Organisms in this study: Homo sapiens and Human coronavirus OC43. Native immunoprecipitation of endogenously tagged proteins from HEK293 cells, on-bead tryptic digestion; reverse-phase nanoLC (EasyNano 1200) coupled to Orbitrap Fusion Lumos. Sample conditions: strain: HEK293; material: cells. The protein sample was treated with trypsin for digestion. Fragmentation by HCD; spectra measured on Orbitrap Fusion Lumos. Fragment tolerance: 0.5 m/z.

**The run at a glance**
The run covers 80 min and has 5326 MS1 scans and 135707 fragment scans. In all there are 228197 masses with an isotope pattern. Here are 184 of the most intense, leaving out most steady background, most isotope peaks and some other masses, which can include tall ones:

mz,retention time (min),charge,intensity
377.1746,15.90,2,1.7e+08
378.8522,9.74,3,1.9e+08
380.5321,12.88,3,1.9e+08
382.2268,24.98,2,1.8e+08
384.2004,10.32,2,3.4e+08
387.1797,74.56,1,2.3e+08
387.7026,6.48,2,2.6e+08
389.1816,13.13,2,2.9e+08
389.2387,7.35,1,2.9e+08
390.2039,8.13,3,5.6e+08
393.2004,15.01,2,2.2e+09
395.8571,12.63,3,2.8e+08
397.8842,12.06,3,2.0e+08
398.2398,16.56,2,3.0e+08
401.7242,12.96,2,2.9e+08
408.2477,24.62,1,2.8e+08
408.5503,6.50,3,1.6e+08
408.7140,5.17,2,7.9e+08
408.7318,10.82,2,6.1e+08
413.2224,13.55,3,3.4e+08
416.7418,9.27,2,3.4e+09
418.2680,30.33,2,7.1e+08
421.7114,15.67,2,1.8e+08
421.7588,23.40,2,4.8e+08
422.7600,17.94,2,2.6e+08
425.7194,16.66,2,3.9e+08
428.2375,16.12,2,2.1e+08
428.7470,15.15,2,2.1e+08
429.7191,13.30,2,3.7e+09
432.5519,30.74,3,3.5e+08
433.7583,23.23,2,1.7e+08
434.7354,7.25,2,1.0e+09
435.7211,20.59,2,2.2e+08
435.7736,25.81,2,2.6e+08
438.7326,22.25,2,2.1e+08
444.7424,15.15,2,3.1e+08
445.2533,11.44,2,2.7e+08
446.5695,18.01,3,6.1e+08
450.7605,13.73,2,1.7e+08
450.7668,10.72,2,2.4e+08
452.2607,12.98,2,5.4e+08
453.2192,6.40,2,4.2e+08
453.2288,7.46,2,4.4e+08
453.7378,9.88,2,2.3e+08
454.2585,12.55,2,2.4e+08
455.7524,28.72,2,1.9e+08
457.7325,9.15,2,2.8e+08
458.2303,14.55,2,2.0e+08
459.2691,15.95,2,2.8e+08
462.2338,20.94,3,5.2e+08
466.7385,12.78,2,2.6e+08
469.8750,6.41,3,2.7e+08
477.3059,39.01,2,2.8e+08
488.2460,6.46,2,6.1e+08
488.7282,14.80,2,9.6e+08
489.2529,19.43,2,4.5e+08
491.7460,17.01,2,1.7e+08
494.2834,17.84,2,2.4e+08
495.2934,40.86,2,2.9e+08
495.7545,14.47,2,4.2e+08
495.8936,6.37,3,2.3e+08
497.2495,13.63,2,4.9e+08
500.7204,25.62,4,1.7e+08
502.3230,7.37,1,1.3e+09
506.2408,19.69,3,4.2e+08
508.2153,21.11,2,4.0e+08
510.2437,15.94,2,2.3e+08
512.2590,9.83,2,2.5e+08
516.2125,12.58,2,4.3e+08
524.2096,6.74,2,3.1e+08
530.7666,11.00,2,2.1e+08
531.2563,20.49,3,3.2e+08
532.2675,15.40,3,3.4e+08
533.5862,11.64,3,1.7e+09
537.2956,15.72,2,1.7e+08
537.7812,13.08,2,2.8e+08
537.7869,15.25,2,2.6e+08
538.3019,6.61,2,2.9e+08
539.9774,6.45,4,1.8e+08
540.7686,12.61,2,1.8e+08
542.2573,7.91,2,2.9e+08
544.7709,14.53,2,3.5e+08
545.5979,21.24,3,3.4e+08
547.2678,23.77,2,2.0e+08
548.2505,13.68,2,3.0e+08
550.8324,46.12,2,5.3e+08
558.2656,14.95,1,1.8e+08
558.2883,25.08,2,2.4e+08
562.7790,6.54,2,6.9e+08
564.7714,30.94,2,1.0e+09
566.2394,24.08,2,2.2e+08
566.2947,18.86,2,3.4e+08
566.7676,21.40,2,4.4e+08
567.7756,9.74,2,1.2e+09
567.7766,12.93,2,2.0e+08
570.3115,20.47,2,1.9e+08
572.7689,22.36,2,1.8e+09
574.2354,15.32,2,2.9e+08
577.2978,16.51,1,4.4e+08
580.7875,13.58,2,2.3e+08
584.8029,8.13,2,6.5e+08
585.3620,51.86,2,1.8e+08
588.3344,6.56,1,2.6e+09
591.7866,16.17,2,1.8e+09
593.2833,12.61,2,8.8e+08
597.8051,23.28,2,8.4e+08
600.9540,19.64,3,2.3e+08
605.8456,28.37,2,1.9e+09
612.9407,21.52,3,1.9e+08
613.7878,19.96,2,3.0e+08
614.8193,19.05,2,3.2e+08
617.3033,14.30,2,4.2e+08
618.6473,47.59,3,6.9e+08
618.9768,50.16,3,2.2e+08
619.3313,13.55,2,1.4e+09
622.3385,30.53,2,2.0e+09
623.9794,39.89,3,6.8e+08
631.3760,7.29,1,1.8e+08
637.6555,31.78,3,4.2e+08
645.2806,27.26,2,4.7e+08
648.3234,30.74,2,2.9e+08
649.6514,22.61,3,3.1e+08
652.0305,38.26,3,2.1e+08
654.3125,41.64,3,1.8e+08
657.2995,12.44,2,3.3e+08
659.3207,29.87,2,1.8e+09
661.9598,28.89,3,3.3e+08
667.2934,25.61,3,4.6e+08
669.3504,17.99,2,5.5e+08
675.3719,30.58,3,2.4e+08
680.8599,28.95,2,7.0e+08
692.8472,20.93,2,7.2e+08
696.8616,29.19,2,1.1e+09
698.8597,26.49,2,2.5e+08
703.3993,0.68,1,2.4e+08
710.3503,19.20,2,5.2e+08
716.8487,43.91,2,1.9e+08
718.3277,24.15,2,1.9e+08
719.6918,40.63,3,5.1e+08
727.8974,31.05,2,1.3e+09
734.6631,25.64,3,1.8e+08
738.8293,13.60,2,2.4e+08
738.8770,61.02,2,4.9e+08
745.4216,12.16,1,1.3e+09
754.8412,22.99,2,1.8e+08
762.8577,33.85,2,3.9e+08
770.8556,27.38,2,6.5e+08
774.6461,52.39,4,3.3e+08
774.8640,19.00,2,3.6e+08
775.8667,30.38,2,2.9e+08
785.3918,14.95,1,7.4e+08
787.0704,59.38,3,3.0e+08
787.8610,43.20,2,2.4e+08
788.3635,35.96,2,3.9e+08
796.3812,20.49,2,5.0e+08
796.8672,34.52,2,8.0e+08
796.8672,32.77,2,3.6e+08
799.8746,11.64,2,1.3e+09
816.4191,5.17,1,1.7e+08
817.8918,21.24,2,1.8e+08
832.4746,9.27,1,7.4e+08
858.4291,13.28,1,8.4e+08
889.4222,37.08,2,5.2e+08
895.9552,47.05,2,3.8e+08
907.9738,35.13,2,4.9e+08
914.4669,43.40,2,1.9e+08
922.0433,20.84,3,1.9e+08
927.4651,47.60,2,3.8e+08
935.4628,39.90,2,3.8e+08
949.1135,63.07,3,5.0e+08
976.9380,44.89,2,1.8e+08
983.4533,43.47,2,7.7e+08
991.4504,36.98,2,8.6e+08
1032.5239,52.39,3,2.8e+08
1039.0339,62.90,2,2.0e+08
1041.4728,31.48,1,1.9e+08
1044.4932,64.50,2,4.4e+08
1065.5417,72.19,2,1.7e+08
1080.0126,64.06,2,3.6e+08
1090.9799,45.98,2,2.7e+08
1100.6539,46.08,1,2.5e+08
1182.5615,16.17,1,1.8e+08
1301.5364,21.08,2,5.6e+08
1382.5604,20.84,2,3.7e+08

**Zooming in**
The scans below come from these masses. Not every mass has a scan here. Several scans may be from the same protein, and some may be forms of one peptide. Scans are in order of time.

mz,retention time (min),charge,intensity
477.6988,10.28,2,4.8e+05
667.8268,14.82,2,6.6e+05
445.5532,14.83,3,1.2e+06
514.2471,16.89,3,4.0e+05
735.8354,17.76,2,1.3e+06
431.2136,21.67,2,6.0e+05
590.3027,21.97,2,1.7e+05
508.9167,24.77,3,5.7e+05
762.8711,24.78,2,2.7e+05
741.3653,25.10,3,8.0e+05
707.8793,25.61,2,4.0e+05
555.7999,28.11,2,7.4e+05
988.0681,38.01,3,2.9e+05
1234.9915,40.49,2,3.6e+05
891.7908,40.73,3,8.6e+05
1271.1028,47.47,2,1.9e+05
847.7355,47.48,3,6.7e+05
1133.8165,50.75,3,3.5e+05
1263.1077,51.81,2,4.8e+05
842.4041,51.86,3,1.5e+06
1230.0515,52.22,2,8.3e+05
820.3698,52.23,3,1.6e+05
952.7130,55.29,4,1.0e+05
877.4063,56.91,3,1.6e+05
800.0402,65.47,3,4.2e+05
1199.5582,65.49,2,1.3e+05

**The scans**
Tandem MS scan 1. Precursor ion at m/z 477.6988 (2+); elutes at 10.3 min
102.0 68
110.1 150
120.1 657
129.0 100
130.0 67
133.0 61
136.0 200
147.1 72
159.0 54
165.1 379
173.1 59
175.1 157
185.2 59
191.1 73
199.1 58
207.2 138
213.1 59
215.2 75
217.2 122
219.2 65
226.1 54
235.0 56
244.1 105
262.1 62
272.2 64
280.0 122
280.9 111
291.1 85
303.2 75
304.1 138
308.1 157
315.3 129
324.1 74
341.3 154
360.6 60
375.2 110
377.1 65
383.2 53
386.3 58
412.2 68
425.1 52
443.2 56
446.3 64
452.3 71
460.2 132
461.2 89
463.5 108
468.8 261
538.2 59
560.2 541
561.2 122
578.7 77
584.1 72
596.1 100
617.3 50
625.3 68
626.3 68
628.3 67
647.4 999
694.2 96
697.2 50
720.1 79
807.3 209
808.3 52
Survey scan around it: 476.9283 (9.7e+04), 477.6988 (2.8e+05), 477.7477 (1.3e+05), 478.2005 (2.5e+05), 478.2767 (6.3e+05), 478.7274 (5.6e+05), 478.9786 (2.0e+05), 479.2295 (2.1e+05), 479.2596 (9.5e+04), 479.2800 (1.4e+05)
Proposed peptide: FC(+57.02)SPC(+57.02)QR [99%]
Marked peaks:
* 175.1 = y1
* 280.0 = a2
* 303.2 = y2
* 308.1 = b2
* 315.3 = y5-H2O²⁺
* 377.1 = b3-H2O
* 446.3 = y3-NH3
* 468.8 = precursor-H2O²⁺
* 560.2 = y4
* 561.2 = y4 13C
* 647.4 = y5
* 807.3 = y6
* 808.3 = y6 13C

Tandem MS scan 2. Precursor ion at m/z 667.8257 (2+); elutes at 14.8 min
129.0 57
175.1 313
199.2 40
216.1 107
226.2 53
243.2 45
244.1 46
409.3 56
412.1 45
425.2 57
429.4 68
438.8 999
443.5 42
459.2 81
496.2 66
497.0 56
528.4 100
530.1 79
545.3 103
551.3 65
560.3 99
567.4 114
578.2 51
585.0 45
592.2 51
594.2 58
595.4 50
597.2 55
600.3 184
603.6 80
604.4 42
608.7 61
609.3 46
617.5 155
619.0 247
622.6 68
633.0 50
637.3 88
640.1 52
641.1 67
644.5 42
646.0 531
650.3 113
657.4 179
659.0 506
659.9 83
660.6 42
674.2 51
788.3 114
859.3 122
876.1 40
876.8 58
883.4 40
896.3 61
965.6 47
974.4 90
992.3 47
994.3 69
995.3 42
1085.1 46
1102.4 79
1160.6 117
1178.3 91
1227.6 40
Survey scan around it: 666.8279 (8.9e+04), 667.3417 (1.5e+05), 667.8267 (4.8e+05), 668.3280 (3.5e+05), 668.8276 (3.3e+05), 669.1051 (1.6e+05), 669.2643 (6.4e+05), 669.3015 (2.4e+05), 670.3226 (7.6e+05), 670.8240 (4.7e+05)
Proposed peptide: TNQDAMETLRR [99%]
Marked peaks:
* 175.1 = y1
* 199.2 = b2-NH3
* 216.1 = b2
* 438.8 = y7²⁺
* 459.2 = b4
* 528.4 = y4-NH3
* 530.1 = b5
* 545.3 = y4
* 560.3 = y9²⁺
* 617.5 = y10²⁺
* 657.4 = y5-NH3
* 659.0 = precursor-H2O²⁺
* 974.4 = y8-NH3
* 1160.6 = b10

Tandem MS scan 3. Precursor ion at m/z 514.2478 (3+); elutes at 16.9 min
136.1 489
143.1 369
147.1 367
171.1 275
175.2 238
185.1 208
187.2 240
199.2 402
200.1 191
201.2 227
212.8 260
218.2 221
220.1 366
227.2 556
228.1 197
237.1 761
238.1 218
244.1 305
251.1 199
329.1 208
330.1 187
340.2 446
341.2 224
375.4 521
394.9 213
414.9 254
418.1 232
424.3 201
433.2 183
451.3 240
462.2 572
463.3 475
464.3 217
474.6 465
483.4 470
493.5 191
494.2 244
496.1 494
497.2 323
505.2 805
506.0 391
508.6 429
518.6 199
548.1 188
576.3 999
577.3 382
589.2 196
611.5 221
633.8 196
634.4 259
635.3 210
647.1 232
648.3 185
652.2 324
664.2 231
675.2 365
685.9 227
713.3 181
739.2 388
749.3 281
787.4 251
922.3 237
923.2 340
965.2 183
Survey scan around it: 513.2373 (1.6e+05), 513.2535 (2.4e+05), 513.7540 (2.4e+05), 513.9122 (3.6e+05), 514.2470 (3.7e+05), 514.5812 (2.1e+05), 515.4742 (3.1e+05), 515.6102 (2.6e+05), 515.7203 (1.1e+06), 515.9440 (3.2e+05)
Proposed peptide: VHPEIPESM(+15.99)SAEAK [99%]
Marked peaks:
* 147.1 = y1
* 218.2 = y2
* 237.1 = b2
* 329.1 = y3-H2O
* 418.1 = y4
* 483.4 = y9²⁺
* 505.2 = y5
* 576.3 = b5
* 577.3 = b5 13C
* 652.2 = y6
* 739.2 = y7

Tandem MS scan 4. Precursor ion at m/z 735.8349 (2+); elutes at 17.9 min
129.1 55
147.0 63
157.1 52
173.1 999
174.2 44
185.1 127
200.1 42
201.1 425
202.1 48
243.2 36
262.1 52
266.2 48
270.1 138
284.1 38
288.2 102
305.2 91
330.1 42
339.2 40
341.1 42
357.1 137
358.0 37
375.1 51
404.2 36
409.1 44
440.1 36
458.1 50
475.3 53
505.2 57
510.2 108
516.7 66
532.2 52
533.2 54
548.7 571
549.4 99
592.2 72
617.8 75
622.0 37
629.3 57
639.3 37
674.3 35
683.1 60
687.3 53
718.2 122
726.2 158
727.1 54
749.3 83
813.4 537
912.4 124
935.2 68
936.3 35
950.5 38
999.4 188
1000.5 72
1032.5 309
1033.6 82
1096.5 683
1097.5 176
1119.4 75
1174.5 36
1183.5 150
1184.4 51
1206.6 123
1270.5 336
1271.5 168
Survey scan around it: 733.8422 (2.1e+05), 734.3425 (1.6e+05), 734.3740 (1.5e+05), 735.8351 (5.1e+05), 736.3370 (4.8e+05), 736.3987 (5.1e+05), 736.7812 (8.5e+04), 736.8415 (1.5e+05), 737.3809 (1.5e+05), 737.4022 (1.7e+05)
Proposed peptide: SISSPSVSSETM(+15.99)DK [99%]
Marked peaks:
* 129.1 = y1-H2O
* 147.0 = y1
* 173.1 = a2
* 201.1 = b2
* 262.1 = y2
* 270.1 = b3-H2O
* 288.2 = b3
* 357.1 = b4-H2O
* 358.0 = b4-H2O 13C
* 375.1 = b4
* 409.1 = y3
* 510.2 = y4
* 548.7 = y10²⁺
* 592.2 = y11²⁺
* 639.3 = y5
* 726.2 = y6
* 727.1 = y6 13C
* 813.4 = y7
* 912.4 = y8
* 999.4 = y9
* 1000.5 = y9 13C
* 1096.5 = y10
* 1097.5 = y10 13C
* 1183.5 = y11
* 1184.4 = y11 13C
* 1270.5 = y12
* 1271.5 = y12 13C

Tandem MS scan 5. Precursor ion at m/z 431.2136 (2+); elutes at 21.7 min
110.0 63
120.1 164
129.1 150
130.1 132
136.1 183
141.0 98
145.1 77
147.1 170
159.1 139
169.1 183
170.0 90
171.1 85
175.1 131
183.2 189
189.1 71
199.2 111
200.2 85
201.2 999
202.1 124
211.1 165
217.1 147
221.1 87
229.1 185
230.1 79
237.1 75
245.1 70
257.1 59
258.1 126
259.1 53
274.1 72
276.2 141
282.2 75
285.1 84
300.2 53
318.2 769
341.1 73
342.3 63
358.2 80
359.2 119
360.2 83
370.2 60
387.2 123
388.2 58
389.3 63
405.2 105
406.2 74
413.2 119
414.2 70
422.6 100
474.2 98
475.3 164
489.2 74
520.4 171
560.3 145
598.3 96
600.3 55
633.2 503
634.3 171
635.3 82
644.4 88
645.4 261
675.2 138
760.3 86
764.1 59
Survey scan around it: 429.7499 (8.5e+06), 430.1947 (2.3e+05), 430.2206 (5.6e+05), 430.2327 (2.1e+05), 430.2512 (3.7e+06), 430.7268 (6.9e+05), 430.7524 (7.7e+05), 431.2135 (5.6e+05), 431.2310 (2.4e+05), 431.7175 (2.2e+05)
Proposed peptide: DILDEEK [90%]
Marked peaks:
* 147.1 = y1
* 201.2 = a2
* 211.1 = b2-H2O
* 229.1 = b2
* 258.1 = y2-H2O
* 276.2 = y2
* 387.2 = y3-H2O
* 405.2 = y3
* 520.4 = y4
* 633.2 = y5
* 634.3 = y5 13C

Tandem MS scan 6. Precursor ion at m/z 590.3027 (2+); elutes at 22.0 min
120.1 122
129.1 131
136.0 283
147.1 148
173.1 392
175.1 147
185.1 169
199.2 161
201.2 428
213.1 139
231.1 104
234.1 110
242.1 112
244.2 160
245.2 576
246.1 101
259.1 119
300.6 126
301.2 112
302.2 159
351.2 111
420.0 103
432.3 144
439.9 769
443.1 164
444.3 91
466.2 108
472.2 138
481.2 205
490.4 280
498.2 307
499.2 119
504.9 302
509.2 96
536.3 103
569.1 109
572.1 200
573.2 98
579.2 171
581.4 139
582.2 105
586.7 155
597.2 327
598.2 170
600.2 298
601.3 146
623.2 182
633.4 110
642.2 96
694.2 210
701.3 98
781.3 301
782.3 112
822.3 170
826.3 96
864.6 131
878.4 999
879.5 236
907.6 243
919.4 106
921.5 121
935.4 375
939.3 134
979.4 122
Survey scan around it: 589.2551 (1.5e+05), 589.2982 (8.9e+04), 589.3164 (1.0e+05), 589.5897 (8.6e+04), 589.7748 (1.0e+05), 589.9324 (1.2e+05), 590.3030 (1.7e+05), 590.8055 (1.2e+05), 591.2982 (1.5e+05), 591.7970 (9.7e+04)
Proposed peptide: SLTPSASTPYR [99%]
Marked peaks:
* 136.0 = imm Y
* 173.1 = a2
* 175.1 = y1
* 201.2 = b2
* 302.2 = b3
* 439.9 = y8²⁺
* 490.4 = y9²⁺
* 536.3 = y4
* 581.4 = precursor-H2O²⁺
* 623.2 = y5
* 694.2 = y6
* 781.3 = y7
* 782.3 = y7 13C
* 878.4 = y8
* 879.5 = y8 13C
* 979.4 = y9

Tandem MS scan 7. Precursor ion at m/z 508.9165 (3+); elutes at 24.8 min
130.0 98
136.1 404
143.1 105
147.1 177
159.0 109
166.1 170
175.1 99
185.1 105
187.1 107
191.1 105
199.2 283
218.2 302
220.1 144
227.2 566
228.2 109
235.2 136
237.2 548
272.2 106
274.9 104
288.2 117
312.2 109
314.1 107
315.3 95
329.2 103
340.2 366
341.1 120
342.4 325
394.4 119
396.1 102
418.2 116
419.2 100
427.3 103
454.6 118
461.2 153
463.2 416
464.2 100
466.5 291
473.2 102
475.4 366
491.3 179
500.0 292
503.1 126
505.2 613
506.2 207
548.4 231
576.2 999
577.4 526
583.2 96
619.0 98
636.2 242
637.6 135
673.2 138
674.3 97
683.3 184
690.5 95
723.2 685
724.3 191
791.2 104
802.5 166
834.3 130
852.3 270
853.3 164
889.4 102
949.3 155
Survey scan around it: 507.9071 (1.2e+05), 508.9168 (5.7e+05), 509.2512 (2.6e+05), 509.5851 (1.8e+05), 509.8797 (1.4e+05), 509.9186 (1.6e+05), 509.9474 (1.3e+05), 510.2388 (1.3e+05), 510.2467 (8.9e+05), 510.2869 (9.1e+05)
Relative to scan 3, the neutral mass is about 15.99 Da lighter. Recurring here: scan 3's b2, b5, y1, y2, y4 and y5. Shifted by that mass, divided by the ion's charge: that scan's y6 to 636.2, y7 to 723.2, y9²⁺ to 475.4.
Proposed peptide: VHPEIPESMSAEAK [99%]
Marked peaks:
* 130.0 = y1-NH3
* 147.1 = y1
* 218.2 = y2
* 237.2 = b2
* 329.2 = y3-H2O
* 418.2 = y4
* 463.2 = b4
* 464.2 = b4 13C
* 475.4 = y9²⁺
* 503.1 = precursor-H2O³⁺
* 505.2 = y5
* 506.2 = y5 13C
* 576.2 = b5
* 636.2 = y6
* 673.2 = b6
* 723.2 = y7
* 724.3 = y7 13C
* 852.3 = y8
* 853.3 = y8 13C
* 889.4 = b8

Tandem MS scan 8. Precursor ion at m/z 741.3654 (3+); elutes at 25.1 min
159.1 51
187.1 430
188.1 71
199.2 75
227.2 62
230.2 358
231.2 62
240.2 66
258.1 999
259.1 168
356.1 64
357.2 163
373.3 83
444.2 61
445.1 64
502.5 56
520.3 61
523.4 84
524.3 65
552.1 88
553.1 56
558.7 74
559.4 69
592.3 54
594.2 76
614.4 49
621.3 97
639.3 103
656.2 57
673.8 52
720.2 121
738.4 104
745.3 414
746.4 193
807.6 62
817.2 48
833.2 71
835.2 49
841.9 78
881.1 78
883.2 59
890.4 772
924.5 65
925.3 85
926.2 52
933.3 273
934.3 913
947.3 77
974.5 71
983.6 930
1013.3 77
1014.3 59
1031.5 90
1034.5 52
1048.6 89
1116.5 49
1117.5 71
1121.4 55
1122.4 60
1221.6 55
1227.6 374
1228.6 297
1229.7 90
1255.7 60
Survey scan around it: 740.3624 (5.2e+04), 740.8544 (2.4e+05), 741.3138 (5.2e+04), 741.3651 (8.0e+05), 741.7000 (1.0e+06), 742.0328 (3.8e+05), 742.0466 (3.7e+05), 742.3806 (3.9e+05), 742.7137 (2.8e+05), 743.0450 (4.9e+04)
Proposed peptide: AWVSPSETHPVSAQPGAGTGSAK [90%]
Marked peaks:
* 159.1 = imm W
* 230.2 = a2
* 240.2 = b2-H2O
* 258.1 = b2
* 357.2 = b3
* 373.3 = y9²⁺
* 444.2 = b4
* 445.1 = y5-H2O
* 520.3 = y6
* 614.4 = y14²⁺
* 673.8 = y15-H2O²⁺
* 745.3 = y9
* 746.4 = y9 13C
* 890.4 = y19²⁺
* 924.5 = y20-H2O²⁺
* 933.3 = y20²⁺
* 1031.5 = y12
* 1227.6 = y14
* 1228.6 = y14 13C

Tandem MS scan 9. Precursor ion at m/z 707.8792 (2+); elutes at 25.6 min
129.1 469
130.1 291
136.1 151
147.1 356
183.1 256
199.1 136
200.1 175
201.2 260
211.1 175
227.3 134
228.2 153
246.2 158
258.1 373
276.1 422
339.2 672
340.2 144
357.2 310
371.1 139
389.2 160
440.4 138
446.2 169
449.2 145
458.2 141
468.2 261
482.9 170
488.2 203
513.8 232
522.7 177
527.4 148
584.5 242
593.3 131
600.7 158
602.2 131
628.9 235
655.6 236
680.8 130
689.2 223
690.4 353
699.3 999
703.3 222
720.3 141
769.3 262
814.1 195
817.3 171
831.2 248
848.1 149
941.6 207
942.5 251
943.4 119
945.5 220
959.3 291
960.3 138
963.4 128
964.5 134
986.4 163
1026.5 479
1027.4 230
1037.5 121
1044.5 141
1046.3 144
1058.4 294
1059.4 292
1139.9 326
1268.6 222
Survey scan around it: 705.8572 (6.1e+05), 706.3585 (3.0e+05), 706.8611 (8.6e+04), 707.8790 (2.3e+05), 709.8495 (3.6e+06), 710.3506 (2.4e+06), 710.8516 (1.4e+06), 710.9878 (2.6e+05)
Proposed peptide: QRLELEQEIEK [95%]
Marked peaks:
* 129.1 = y1-H2O
* 147.1 = y1
* 258.1 = y2-H2O
* 276.1 = y2
* 389.2 = y3
* 527.4 = b4
* 699.3 = precursor-H2O²⁺
* 769.3 = b6
* 1026.5 = b8
* 1027.4 = b8 13C
* 1268.6 = b10

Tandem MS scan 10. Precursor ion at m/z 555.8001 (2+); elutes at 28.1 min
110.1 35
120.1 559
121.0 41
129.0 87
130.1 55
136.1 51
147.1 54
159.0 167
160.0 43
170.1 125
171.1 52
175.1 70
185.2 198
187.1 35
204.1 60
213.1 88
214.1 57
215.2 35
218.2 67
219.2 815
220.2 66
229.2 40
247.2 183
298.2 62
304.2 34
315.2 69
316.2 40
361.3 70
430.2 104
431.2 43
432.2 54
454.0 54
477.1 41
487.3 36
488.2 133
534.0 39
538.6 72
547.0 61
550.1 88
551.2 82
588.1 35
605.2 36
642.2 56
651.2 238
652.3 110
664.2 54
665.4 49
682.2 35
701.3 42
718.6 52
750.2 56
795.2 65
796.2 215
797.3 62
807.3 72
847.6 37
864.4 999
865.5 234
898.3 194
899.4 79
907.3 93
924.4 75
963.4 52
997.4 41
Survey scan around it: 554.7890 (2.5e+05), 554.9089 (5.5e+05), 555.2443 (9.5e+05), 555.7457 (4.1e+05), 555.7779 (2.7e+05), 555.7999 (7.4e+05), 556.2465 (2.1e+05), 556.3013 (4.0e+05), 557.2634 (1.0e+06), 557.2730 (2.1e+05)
Proposed peptide: FVGGVYGGNIK [99%]
Marked peaks:
* 129.0 = y1-H2O
* 136.1 = imm Y
* 147.1 = y1
* 219.2 = a2
* 229.2 = b2-H2O
* 247.2 = b2
* 304.2 = b3
* 361.3 = b4
* 488.2 = y5
* 605.2 = b6-H2O
* 651.2 = y6
* 652.3 = y6 13C
* 807.3 = y8
* 864.4 = y9
* 865.5 = y9 13C
* 963.4 = y10

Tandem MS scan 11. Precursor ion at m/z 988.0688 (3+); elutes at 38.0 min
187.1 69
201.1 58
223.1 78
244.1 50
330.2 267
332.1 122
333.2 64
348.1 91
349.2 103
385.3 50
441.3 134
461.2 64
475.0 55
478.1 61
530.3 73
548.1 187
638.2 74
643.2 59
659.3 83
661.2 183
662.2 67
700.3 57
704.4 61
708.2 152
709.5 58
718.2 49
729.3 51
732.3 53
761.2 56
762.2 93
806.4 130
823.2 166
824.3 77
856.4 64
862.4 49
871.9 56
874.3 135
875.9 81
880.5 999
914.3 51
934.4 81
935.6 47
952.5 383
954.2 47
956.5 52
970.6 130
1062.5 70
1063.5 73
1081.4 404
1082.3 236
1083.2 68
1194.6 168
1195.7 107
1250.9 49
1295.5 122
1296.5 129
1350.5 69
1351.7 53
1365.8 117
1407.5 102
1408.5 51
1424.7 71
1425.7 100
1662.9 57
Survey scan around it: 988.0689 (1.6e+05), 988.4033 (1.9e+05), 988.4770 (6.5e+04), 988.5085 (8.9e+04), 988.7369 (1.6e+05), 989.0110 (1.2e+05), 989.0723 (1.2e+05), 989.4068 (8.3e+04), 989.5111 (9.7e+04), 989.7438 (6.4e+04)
Proposed peptide: SYDKPAVDDDDEGMETLEEDTEESSR [99%]
Marked peaks:
* 223.1 = a2
* 244.1 = y2-H2O
* 332.1 = y3-NH3 or b6²⁺
* 348.1 = b3-H2O
* 349.2 = y3
* 461.2 = y4-NH3
* 478.1 = y4
* 704.4 = b13²⁺
* 708.2 = y6
* 823.2 = y7
* 824.3 = y7 13C
* 862.4 = y15-H2O²⁺
* 875.9 = b16-H2O²⁺
* 934.4 = y8-H2O
* 952.5 = y8
* 1081.4 = y9
* 1082.3 = y9 13C
* 1194.6 = y10
* 1195.7 = y10 13C
* 1295.5 = y11
* 1350.5 = b12
* 1351.7 = b12 13C
* 1407.5 = b13
* 1408.5 = b13 13C
* 1424.7 = y12

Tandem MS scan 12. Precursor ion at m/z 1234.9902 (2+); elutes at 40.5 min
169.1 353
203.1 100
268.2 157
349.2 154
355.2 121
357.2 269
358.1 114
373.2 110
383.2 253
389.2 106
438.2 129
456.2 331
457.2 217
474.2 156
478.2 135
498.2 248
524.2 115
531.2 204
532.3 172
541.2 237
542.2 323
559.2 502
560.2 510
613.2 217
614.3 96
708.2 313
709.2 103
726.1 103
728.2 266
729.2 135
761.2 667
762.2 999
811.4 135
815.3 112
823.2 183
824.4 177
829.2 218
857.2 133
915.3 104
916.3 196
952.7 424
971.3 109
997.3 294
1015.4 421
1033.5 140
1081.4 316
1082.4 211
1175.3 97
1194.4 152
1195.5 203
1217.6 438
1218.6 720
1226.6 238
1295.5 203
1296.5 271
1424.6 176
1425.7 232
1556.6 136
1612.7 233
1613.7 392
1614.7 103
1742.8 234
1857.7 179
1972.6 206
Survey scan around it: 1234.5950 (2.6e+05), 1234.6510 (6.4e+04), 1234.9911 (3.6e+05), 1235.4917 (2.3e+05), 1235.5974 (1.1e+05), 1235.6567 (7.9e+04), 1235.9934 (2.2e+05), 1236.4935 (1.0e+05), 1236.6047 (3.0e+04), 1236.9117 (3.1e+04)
Relative to scan 11, this peptide measures about 493.22 Da lighter. Recurring here: scan 11's y4, y6, y7, y8, y9, y10, y11 and y12. Shifted by that mass: scan 11's b12 to 857.2 (b8 here).
Proposed peptide: PAVDDDDEGMETLEEDTEESSR [99%]
Marked peaks:
* 169.1 = b2
* 268.2 = b3
* 349.2 = y3
* 355.2 = a4
* 383.2 = b4
* 478.2 = y4
* 498.2 = b5
* 613.2 = b6
* 614.3 = b6 13C
* 708.2 = y6
* 709.2 = y6 13C
* 728.2 = b7
* 729.2 = b7 13C
* 823.2 = y7
* 829.2 = a8
* 857.2 = b8
* 952.7 = y8
* 1081.4 = y9
* 1082.4 = y9 13C
* 1194.4 = y10
* 1295.5 = y11
* 1424.6 = y12
* 1612.7 = y14

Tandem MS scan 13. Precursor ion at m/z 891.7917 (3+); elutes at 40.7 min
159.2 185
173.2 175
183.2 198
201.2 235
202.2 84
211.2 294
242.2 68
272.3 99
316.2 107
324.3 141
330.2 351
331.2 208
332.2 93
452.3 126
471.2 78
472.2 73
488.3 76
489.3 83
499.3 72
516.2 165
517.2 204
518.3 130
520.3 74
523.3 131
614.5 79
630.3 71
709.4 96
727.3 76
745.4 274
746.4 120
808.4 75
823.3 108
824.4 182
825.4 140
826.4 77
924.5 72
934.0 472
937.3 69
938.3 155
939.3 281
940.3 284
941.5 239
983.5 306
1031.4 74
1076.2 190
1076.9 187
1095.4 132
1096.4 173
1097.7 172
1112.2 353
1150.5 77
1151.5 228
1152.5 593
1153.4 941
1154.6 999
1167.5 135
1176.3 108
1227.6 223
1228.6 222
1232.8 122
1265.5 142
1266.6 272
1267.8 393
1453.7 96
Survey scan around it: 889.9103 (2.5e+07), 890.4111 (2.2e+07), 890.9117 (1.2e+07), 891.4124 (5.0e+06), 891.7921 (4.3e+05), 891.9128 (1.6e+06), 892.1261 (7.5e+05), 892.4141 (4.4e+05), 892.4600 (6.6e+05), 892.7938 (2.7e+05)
Against scan 8, this peptide measures about 451.28 Da heavier. The peaks in common include that scan's y6, y9, y12, y14 and y14²⁺. Moved by the same mass: that scan's b2 to 709.4 (b6 here), b3 to 808.4 (b7 here).
Proposed peptide: PLLQAWVSPSETHPVSAQPGAGTGSAK [90%]
Marked peaks:
* 159.2 = imm W
* 183.2 = a2
* 201.2 = y2-NH3
* 211.2 = b2
* 324.3 = b3
* 452.3 = b4
* 489.3 = y16³⁺
* 516.2 = y12²⁺
* 520.3 = y6
* 523.3 = b5
* 614.5 = y14²⁺
* 630.3 = y8-H2O
* 709.4 = b6
* 727.3 = y9-H2O
* 745.4 = y9
* 746.4 = y9 13C
* 808.4 = b7
* 924.5 = y20-H2O²⁺
* 983.5 = y21²⁺
* 1031.4 = y12
* 1076.2 = y22²⁺
* 1227.6 = y14

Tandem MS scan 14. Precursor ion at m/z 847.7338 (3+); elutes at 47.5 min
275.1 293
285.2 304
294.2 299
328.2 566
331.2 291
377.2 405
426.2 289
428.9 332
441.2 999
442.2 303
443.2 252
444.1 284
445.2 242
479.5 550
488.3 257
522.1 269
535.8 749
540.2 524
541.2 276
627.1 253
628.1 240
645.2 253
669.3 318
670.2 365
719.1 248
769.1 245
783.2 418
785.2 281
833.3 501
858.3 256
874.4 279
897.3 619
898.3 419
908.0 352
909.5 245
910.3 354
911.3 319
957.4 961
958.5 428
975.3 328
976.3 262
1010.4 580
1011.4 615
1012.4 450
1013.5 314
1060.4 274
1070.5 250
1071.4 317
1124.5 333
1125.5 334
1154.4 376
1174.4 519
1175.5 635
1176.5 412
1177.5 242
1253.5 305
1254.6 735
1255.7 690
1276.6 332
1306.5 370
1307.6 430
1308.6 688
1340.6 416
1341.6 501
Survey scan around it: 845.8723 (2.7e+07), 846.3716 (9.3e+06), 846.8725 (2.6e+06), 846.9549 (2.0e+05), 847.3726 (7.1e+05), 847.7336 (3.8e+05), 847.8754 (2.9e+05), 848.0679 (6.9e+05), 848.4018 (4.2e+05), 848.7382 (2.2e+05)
Proposed peptide: VANC(+57.02)SLGTATIISENLNNEVM(+15.99)M(+15.99)K [99%]
Marked peaks:
* 285.2 = b3
* 294.2 = y2
* 441.2 = y3
* 442.2 = y3 13C
* 488.3 = b10²⁺
* 522.1 = y4-H2O
* 535.8 = b11-H2O²⁺
* 540.2 = y4
* 627.1 = b6-H2O or y10²⁺
* 645.2 = b6
* 669.3 = y5
* 783.2 = y6
* 785.2 = b8-H2O
* 874.4 = b9
* 897.3 = y7
* 898.3 = y7 13C
* 975.3 = b10
* 1010.4 = y8
* 1070.5 = b11-H2O
* 1124.5 = y9 or b21²⁺
* 1253.5 = y10
* 1340.6 = y11

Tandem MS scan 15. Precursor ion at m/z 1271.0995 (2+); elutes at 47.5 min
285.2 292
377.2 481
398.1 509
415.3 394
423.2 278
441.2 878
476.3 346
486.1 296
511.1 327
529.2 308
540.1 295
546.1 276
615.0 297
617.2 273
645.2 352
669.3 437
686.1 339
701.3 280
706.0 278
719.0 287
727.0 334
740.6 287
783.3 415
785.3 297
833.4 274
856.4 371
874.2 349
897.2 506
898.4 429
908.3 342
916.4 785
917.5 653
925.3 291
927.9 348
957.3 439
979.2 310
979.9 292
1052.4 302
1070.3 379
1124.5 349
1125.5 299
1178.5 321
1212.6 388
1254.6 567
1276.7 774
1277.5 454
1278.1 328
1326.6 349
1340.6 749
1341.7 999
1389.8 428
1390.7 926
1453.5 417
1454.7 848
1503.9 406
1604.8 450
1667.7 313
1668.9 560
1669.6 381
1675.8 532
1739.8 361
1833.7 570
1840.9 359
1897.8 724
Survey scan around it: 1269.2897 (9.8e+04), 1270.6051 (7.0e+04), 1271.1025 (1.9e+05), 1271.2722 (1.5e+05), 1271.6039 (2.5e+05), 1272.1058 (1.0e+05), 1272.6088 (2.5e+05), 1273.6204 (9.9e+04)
Same neutral mass as scan 14, in a different charge state and at about the same time. Recurring here: that scan's b3, b6, y3, y4, y5, y6 and y11.
Proposed peptide: VANC(+57.02)SLGTATIISENLNNEVM(+15.99)M(+15.99)K [99%]
Marked peaks:
* 285.2 = b3
* 423.2 = y3-H2O
* 441.2 = y3
* 540.1 = y4
* 617.2 = a6
* 645.2 = b6
* 669.3 = y5
* 783.3 = y6
* 785.3 = b8-H2O
* 856.4 = b9-H2O
* 1124.5 = y9
* 1125.5 = y9 13C
* 1340.6 = y11
* 1453.5 = y12
* 1667.7 = y14

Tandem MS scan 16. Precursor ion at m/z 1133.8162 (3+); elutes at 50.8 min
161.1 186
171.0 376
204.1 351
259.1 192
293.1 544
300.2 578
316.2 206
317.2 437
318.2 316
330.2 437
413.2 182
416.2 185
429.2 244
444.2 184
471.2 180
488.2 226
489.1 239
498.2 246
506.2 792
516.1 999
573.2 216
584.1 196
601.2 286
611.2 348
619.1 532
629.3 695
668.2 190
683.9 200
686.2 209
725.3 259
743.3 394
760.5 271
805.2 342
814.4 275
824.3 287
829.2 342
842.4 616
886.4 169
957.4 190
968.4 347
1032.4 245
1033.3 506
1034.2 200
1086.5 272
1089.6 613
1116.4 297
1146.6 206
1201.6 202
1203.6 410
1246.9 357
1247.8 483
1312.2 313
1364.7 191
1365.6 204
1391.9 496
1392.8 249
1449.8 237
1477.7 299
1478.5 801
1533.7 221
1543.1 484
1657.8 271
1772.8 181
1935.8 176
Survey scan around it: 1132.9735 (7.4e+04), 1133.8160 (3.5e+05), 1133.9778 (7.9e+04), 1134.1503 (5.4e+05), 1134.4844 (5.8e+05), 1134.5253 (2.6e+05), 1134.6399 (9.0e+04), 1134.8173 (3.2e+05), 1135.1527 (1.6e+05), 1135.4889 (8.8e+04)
Proposed peptide: STEEGDC(+57.02)ESDLLEYDYEYDENGDRVVLGK [99%]
Marked peaks:
* 161.1 = a2
* 171.0 = b2-H2O
* 204.1 = y2
* 300.2 = b3-H2O or y3-NH3
* 317.2 = y3
* 416.2 = y4
* 429.2 = b4-H2O
* 498.2 = b9²⁺ or y5-NH3
* 601.2 = b6-H2O or y11²⁺
* 619.1 = b6
* 829.2 = y14²⁺
* 886.4 = y15²⁺
* 957.4 = y9
* 968.4 = y16²⁺
* 1032.4 = y17²⁺
* 1086.5 = y10
* 1201.6 = y11
* 1246.9 = y21²⁺
* 1364.7 = y12

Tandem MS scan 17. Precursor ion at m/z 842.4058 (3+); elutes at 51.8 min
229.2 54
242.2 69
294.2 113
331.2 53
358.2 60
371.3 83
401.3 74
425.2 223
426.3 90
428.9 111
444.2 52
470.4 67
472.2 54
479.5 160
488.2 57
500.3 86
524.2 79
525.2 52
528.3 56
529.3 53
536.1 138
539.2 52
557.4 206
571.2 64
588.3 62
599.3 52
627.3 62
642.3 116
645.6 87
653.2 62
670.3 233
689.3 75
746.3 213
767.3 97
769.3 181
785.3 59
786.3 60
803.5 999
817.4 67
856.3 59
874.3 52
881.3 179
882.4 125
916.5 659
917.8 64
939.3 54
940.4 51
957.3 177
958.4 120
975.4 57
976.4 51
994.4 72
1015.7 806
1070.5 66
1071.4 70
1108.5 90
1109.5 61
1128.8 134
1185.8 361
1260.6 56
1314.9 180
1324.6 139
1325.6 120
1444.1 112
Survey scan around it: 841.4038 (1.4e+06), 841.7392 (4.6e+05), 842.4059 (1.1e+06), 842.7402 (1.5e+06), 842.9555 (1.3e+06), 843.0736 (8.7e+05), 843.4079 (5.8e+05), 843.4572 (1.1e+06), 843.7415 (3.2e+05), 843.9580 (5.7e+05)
Against scan 14, the neutral mass is about 15.98 Da lighter. Recurring here: scan 14's b9, b10 and y2. Moved by the same mass: that scan's y3 to 425.2, y4 to 524.2, y5 to 653.2, y6 to 767.3, y7 to 881.3.
Proposed peptide: VANC(+57.02)SLGTATIISENLNNEVMM(+15.99)K [70%]; VANC(+57.02)SLGTATIISENLNNEVM(+15.99)MK [25%]
Positional isomers that this scan does not fully resolve.
Marked peaks for the leading candidate:
* 294.2 = y2
* 425.2 = y3
* 524.2 = y4
* 536.1 = b11-H2O²⁺
* 627.3 = b6-H2O
* 653.2 = y5
* 767.3 = y6
* 786.3 = b8-NH3
* 803.5 = b8
* 856.3 = b9-H2O
* 874.3 = b9
* 881.3 = y7
* 882.4 = y7 13C
* 957.3 = b10-H2O
* 958.4 = b10-H2O 13C
* 975.4 = b10
* 994.4 = y8
* 1070.5 = b11-H2O
* 1108.5 = y9
* 1109.5 = y9 13C
* 1324.6 = y11
* 1325.6 = y11 13C

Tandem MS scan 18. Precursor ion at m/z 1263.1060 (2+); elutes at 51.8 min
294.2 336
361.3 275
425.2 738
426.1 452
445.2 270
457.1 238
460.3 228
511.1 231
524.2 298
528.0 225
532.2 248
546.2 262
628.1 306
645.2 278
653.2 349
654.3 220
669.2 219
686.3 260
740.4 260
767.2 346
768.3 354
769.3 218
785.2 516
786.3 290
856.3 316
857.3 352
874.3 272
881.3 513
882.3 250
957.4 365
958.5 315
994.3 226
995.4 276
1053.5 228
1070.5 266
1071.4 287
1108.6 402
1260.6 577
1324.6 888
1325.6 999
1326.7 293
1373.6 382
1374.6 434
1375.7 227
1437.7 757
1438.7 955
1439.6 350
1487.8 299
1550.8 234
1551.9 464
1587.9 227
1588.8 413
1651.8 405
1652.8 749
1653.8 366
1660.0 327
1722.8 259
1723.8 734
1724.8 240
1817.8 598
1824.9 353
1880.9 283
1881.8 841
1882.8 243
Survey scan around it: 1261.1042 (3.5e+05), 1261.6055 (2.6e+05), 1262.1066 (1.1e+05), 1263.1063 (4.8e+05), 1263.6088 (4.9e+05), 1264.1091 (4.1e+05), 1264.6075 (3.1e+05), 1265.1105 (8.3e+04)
Relative to scan 14, the neutral mass is about 15.98 Da lighter. Shared peaks include scan 14's b6, b9 and y2. Shifted by that mass: that scan's y3 to 425.2, y4 to 524.2, y5 to 653.2, y6 to 767.2, y7 to 881.3.
Proposed peptide: VANC(+57.02)SLGTATIISENLNNEVMM(+15.99)K [90%]; VANC(+57.02)SLGTATIISENLNNEVM(+15.99)MK [10%]
Positional isomers that this scan does not fully resolve.
Marked peaks for the leading candidate:
* 294.2 = y2
* 425.2 = y3
* 445.2 = b4
* 524.2 = y4
* 532.2 = b5
* 645.2 = b6
* 653.2 = y5
* 767.2 = y6
* 857.3 = b9-NH3
* 874.3 = b9
* 881.3 = y7
* 882.3 = y7 13C
* 957.4 = b10-H2O
* 994.3 = y8
* 1070.5 = b11-H2O
* 1108.6 = y9
* 1324.6 = y11
* 1437.7 = y12
* 1550.8 = y13
* 1651.8 = y14
* 1722.8 = y15
* 1880.9 = y17

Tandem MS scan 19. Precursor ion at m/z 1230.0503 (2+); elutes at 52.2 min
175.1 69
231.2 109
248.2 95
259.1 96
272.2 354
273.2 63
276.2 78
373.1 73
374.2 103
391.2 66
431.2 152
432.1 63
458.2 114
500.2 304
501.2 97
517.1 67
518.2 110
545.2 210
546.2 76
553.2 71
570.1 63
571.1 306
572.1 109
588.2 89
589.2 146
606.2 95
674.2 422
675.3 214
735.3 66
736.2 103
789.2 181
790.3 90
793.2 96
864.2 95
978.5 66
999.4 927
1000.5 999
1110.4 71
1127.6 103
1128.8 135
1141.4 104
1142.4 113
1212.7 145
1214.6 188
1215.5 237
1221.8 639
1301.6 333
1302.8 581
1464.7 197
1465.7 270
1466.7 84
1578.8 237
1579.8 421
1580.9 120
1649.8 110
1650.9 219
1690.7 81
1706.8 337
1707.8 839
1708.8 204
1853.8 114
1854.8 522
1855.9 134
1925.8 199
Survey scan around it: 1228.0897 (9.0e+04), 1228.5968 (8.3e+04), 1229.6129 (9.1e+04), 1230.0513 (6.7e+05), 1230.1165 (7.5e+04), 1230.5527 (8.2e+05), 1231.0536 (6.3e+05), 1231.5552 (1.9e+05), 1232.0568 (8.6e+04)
Proposed peptide: QFDGSAFGANYSSQPLDESWPR [99%]
Marked peaks:
* 175.1 = y1
* 248.2 = a2
* 259.1 = b2-NH3
* 272.2 = y2
* 276.2 = b2
* 373.1 = b3-H2O
* 374.2 = b3-NH3
* 391.2 = b3
* 431.2 = b4-NH3
* 458.2 = y3
* 517.1 = b5-H2O
* 518.2 = b5-NH3
* 545.2 = y4
* 546.2 = y4 13C
* 588.2 = b6-H2O
* 589.2 = b6-NH3
* 606.2 = b6
* 674.2 = y5
* 675.3 = y5 13C
* 735.3 = b7-H2O
* 736.2 = b7-NH3
* 789.2 = y6
* 790.3 = y6 13C
* 793.2 = b8-NH3
* 864.2 = b9-NH3
* 978.5 = b10-NH3
* 999.4 = y8
* 1110.4 = y9-NH3
* 1127.6 = y9
* 1141.4 = b11-NH3
* 1214.6 = y10
* 1221.8 = precursor-NH3²⁺
* 1301.6 = y11
* 1464.7 = y12
* 1578.8 = y13
* 1649.8 = y14
* 1706.8 = y15
* 1853.8 = y16

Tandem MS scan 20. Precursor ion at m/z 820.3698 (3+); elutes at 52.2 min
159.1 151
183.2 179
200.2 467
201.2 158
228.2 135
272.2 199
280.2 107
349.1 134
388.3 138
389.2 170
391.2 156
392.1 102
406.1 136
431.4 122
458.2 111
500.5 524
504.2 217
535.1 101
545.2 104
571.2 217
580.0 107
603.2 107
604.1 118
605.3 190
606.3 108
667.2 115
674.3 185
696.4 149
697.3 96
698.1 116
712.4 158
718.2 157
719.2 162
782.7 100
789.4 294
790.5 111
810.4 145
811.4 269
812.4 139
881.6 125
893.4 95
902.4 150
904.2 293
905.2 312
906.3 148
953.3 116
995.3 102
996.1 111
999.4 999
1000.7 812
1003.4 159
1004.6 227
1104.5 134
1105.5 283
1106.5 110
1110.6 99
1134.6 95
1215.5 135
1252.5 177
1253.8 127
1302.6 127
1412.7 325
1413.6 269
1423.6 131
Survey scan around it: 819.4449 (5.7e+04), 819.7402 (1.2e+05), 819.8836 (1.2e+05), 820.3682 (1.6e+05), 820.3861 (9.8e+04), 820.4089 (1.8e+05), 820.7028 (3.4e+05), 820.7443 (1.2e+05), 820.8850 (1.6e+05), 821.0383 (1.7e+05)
The same neutral mass as scan 19, at another charge and at about the same time. Recurring here: that scan's b3, y2, y3, y4, y5, y6 and y8.
Proposed peptide: QFDGSAFGANYSSQPLDESWPR [99%]
Marked peaks:
* 159.1 = imm W
* 272.2 = y2
* 391.2 = b3
* 458.2 = y3
* 500.5 = y8²⁺
* 535.1 = b5
* 545.2 = y4
* 580.0 = b11²⁺
* 667.2 = b13²⁺
* 674.3 = y5
* 789.4 = y6
* 790.5 = y6 13C
* 810.4 = b8
* 893.4 = b17²⁺
* 902.4 = y7
* 995.3 = b10
* 999.4 = y8

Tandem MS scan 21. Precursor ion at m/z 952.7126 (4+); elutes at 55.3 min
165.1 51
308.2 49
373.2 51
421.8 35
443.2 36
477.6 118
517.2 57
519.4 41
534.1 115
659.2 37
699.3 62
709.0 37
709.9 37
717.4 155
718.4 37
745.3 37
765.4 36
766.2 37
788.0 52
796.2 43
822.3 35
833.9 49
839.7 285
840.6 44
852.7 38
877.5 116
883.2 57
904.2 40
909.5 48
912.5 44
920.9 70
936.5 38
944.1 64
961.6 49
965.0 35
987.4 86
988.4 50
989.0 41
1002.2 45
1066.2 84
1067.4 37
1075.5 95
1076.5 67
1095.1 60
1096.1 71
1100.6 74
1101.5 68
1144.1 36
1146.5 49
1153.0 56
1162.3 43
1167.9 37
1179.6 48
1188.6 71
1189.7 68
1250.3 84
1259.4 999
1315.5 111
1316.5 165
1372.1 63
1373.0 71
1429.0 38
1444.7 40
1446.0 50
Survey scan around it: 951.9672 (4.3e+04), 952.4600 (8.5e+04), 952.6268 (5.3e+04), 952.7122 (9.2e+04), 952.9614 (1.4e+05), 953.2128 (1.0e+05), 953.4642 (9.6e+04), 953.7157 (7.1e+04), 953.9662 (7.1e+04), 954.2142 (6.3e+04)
Proposed peptide: FC(+57.02)QTC(+57.02)QQLLLPDDWGQHSEHQVLGNVSITQLR [90%]
Marked peaks:
* 477.6 = b7²⁺
* 517.2 = y4
* 534.1 = b8²⁺
* 699.3 = y6-H2O
* 717.4 = y6
* 718.4 = y6 13C
* 839.7 = y22³⁺
* 877.5 = y23³⁺
* 909.5 = y16²⁺
* 912.5 = y8-H2O
* 987.4 = y9
* 988.4 = y9 13C
* 1066.2 = b8
* 1095.1 = y19²⁺
* 1100.6 = y10
* 1179.6 = b9
* 1250.3 = y22-NH3²⁺
* 1315.5 = y23²⁺

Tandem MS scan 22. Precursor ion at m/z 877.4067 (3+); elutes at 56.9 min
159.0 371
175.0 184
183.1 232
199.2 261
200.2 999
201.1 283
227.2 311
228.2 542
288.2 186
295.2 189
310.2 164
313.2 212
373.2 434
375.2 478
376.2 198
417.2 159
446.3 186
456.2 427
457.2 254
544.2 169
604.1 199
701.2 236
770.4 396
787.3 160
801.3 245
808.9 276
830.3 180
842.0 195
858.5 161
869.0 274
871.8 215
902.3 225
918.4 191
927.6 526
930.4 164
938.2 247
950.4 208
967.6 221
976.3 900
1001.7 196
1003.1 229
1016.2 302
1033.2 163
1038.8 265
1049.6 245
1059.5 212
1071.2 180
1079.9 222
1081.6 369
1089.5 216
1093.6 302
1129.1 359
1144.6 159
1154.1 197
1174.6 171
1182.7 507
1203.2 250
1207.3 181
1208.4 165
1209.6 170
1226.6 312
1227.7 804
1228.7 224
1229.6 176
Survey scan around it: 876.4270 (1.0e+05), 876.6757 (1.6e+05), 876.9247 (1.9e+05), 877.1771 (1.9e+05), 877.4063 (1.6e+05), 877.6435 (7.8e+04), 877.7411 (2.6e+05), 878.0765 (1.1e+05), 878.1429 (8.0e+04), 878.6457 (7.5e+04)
Proposed peptide: unknown

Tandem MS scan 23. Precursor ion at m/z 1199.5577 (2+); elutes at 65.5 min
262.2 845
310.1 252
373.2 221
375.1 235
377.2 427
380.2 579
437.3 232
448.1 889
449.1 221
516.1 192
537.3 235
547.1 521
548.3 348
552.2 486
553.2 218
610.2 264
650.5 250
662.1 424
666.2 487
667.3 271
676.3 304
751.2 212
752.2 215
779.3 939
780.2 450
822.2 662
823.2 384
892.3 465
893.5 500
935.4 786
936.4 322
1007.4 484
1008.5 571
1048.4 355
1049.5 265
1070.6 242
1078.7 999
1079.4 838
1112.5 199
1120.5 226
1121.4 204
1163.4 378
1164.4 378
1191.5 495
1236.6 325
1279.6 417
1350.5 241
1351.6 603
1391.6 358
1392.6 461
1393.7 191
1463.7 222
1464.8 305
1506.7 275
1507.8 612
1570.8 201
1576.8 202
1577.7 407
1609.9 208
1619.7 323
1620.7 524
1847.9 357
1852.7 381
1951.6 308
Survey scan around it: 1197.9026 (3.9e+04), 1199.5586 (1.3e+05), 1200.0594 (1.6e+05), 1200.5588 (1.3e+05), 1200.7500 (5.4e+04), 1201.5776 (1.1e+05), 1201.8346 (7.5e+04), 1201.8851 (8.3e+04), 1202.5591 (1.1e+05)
Proposed peptide: LEHGDGGILDLDDILC(+57.02)DVADDK [99%]
Marked peaks:
* 262.2 = y2
* 377.2 = y3
* 380.2 = b3
* 437.3 = b4
* 448.1 = y4
* 449.1 = y4 13C
* 547.1 = y5
* 552.2 = b5
* 553.2 = b5 13C
* 662.1 = y6
* 666.2 = b7
* 667.3 = b7 13C
* 751.2 = a8
* 779.3 = b8
* 780.2 = b8 13C
* 822.2 = y7
* 823.2 = y7 13C
* 892.3 = b9
* 935.4 = y8
* 936.4 = y8 13C
* 1007.4 = b10
* 1048.4 = y9
* 1049.5 = y9 13C
* 1078.7 = y20²⁺
* 1120.5 = b11
* 1163.4 = y10
* 1191.5 = precursor-NH3²⁺
* 1350.5 = b13
* 1391.6 = y12
* 1463.7 = b14
* 1506.7 = y13
* 1576.8 = b15
* 1619.7 = y14

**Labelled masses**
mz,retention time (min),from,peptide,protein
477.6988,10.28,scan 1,FC(+57.02)SPC(+57.02)QR,ZCCHC4
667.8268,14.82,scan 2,TNQDAMETLRR,PARD3
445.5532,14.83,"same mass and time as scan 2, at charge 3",TNQDAMETLRR,PARD3
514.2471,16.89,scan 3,VHPEIPESM(+15.99)SAEAK,MAP3K5
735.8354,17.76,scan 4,SISSPSVSSETM(+15.99)DK,RANBP2
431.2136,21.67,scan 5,DILDEEK,HEATR1
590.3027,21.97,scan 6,SLTPSASTPYR,NIN
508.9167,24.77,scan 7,VHPEIPESMSAEAK,MAP3K5
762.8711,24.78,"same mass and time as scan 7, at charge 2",VHPEIPESMSAEAK,MAP3K5
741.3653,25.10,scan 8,AWVSPSETHPVSAQPGAGTGSAK,RAB11FIP1
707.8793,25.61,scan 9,QRLELEQEIEK,NIN
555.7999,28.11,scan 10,FVGGVYGGNIK,PRPF38A
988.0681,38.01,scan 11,SYDKPAVDDDDEGMETLEEDTEESSR,PARD3
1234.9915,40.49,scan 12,PAVDDDDEGMETLEEDTEESSR,PARD3
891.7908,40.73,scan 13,PLLQAWVSPSETHPVSAQPGAGTGSAK,RAB11FIP1
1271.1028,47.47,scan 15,VANC(+57.02)SLGTATIISENLNNEVM(+15.99)M(+15.99)K,RAB11FIP1
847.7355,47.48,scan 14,VANC(+57.02)SLGTATIISENLNNEVM(+15.99)M(+15.99)K,RAB11FIP1
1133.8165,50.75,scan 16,STEEGDC(+57.02)ESDLLEYDYEYDENGDRVVLGK,MAP3K5
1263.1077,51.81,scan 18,VANC(+57.02)SLGTATIISENLNNEVMM(+15.99)K (site uncertain),RAB11FIP1
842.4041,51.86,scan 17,VANC(+57.02)SLGTATIISENLNNEVMM(+15.99)K (site uncertain),RAB11FIP1
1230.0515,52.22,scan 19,QFDGSAFGANYSSQPLDESWPR,CRTC3
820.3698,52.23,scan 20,QFDGSAFGANYSSQPLDESWPR,CRTC3
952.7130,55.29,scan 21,FC(+57.02)QTC(+57.02)QQLLLPDDWGQHSEHQVLGNVSITQLR,ZCCHC4
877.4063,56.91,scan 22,unknown,-
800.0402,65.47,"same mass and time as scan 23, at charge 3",LEHGDGGILDLDDILC(+57.02)DVADDK,PARD3
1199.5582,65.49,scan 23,LEHGDGGILDLDDILC(+57.02)DVADDK,PARD3

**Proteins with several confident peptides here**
- Scans 1 and 21: 2 peptides of rRNA N(6)-adenosine-methyltransferase ZCCHC4 (ZCCHC4, Q9H5U6). These scans cover residues 124-155 and 379-385 of its 513 residues.
- Scans 2, 11, 12 and 23: 4 peptides of Partitioning defective 3 homolog (PARD3, Q8TEW0). These scans cover residues 51-72, 654-664 and 932-957 of its 1356 residues.
- Scans 3, 7 and 16: 2 peptides of Mitogen-activated protein kinase kinase kinase 5 (MAP3K5, Q99683). These scans cover residues 660-688 and 899-912 of its 1374 residues.
- Scans 6 and 9: 2 peptides of Ninein (NIN, Q8N4C6). These scans cover residues 252-262 and 451-461 of its 2090 residues.
- Scans 8, 13, 14, 15, 17 and 18: 3 peptides of Rab11 family-interacting protein 1 (RAB11FIP1, Q6WKZ4). These scans cover residues 1147-1173 and 1189-1211 of its 1283 residues.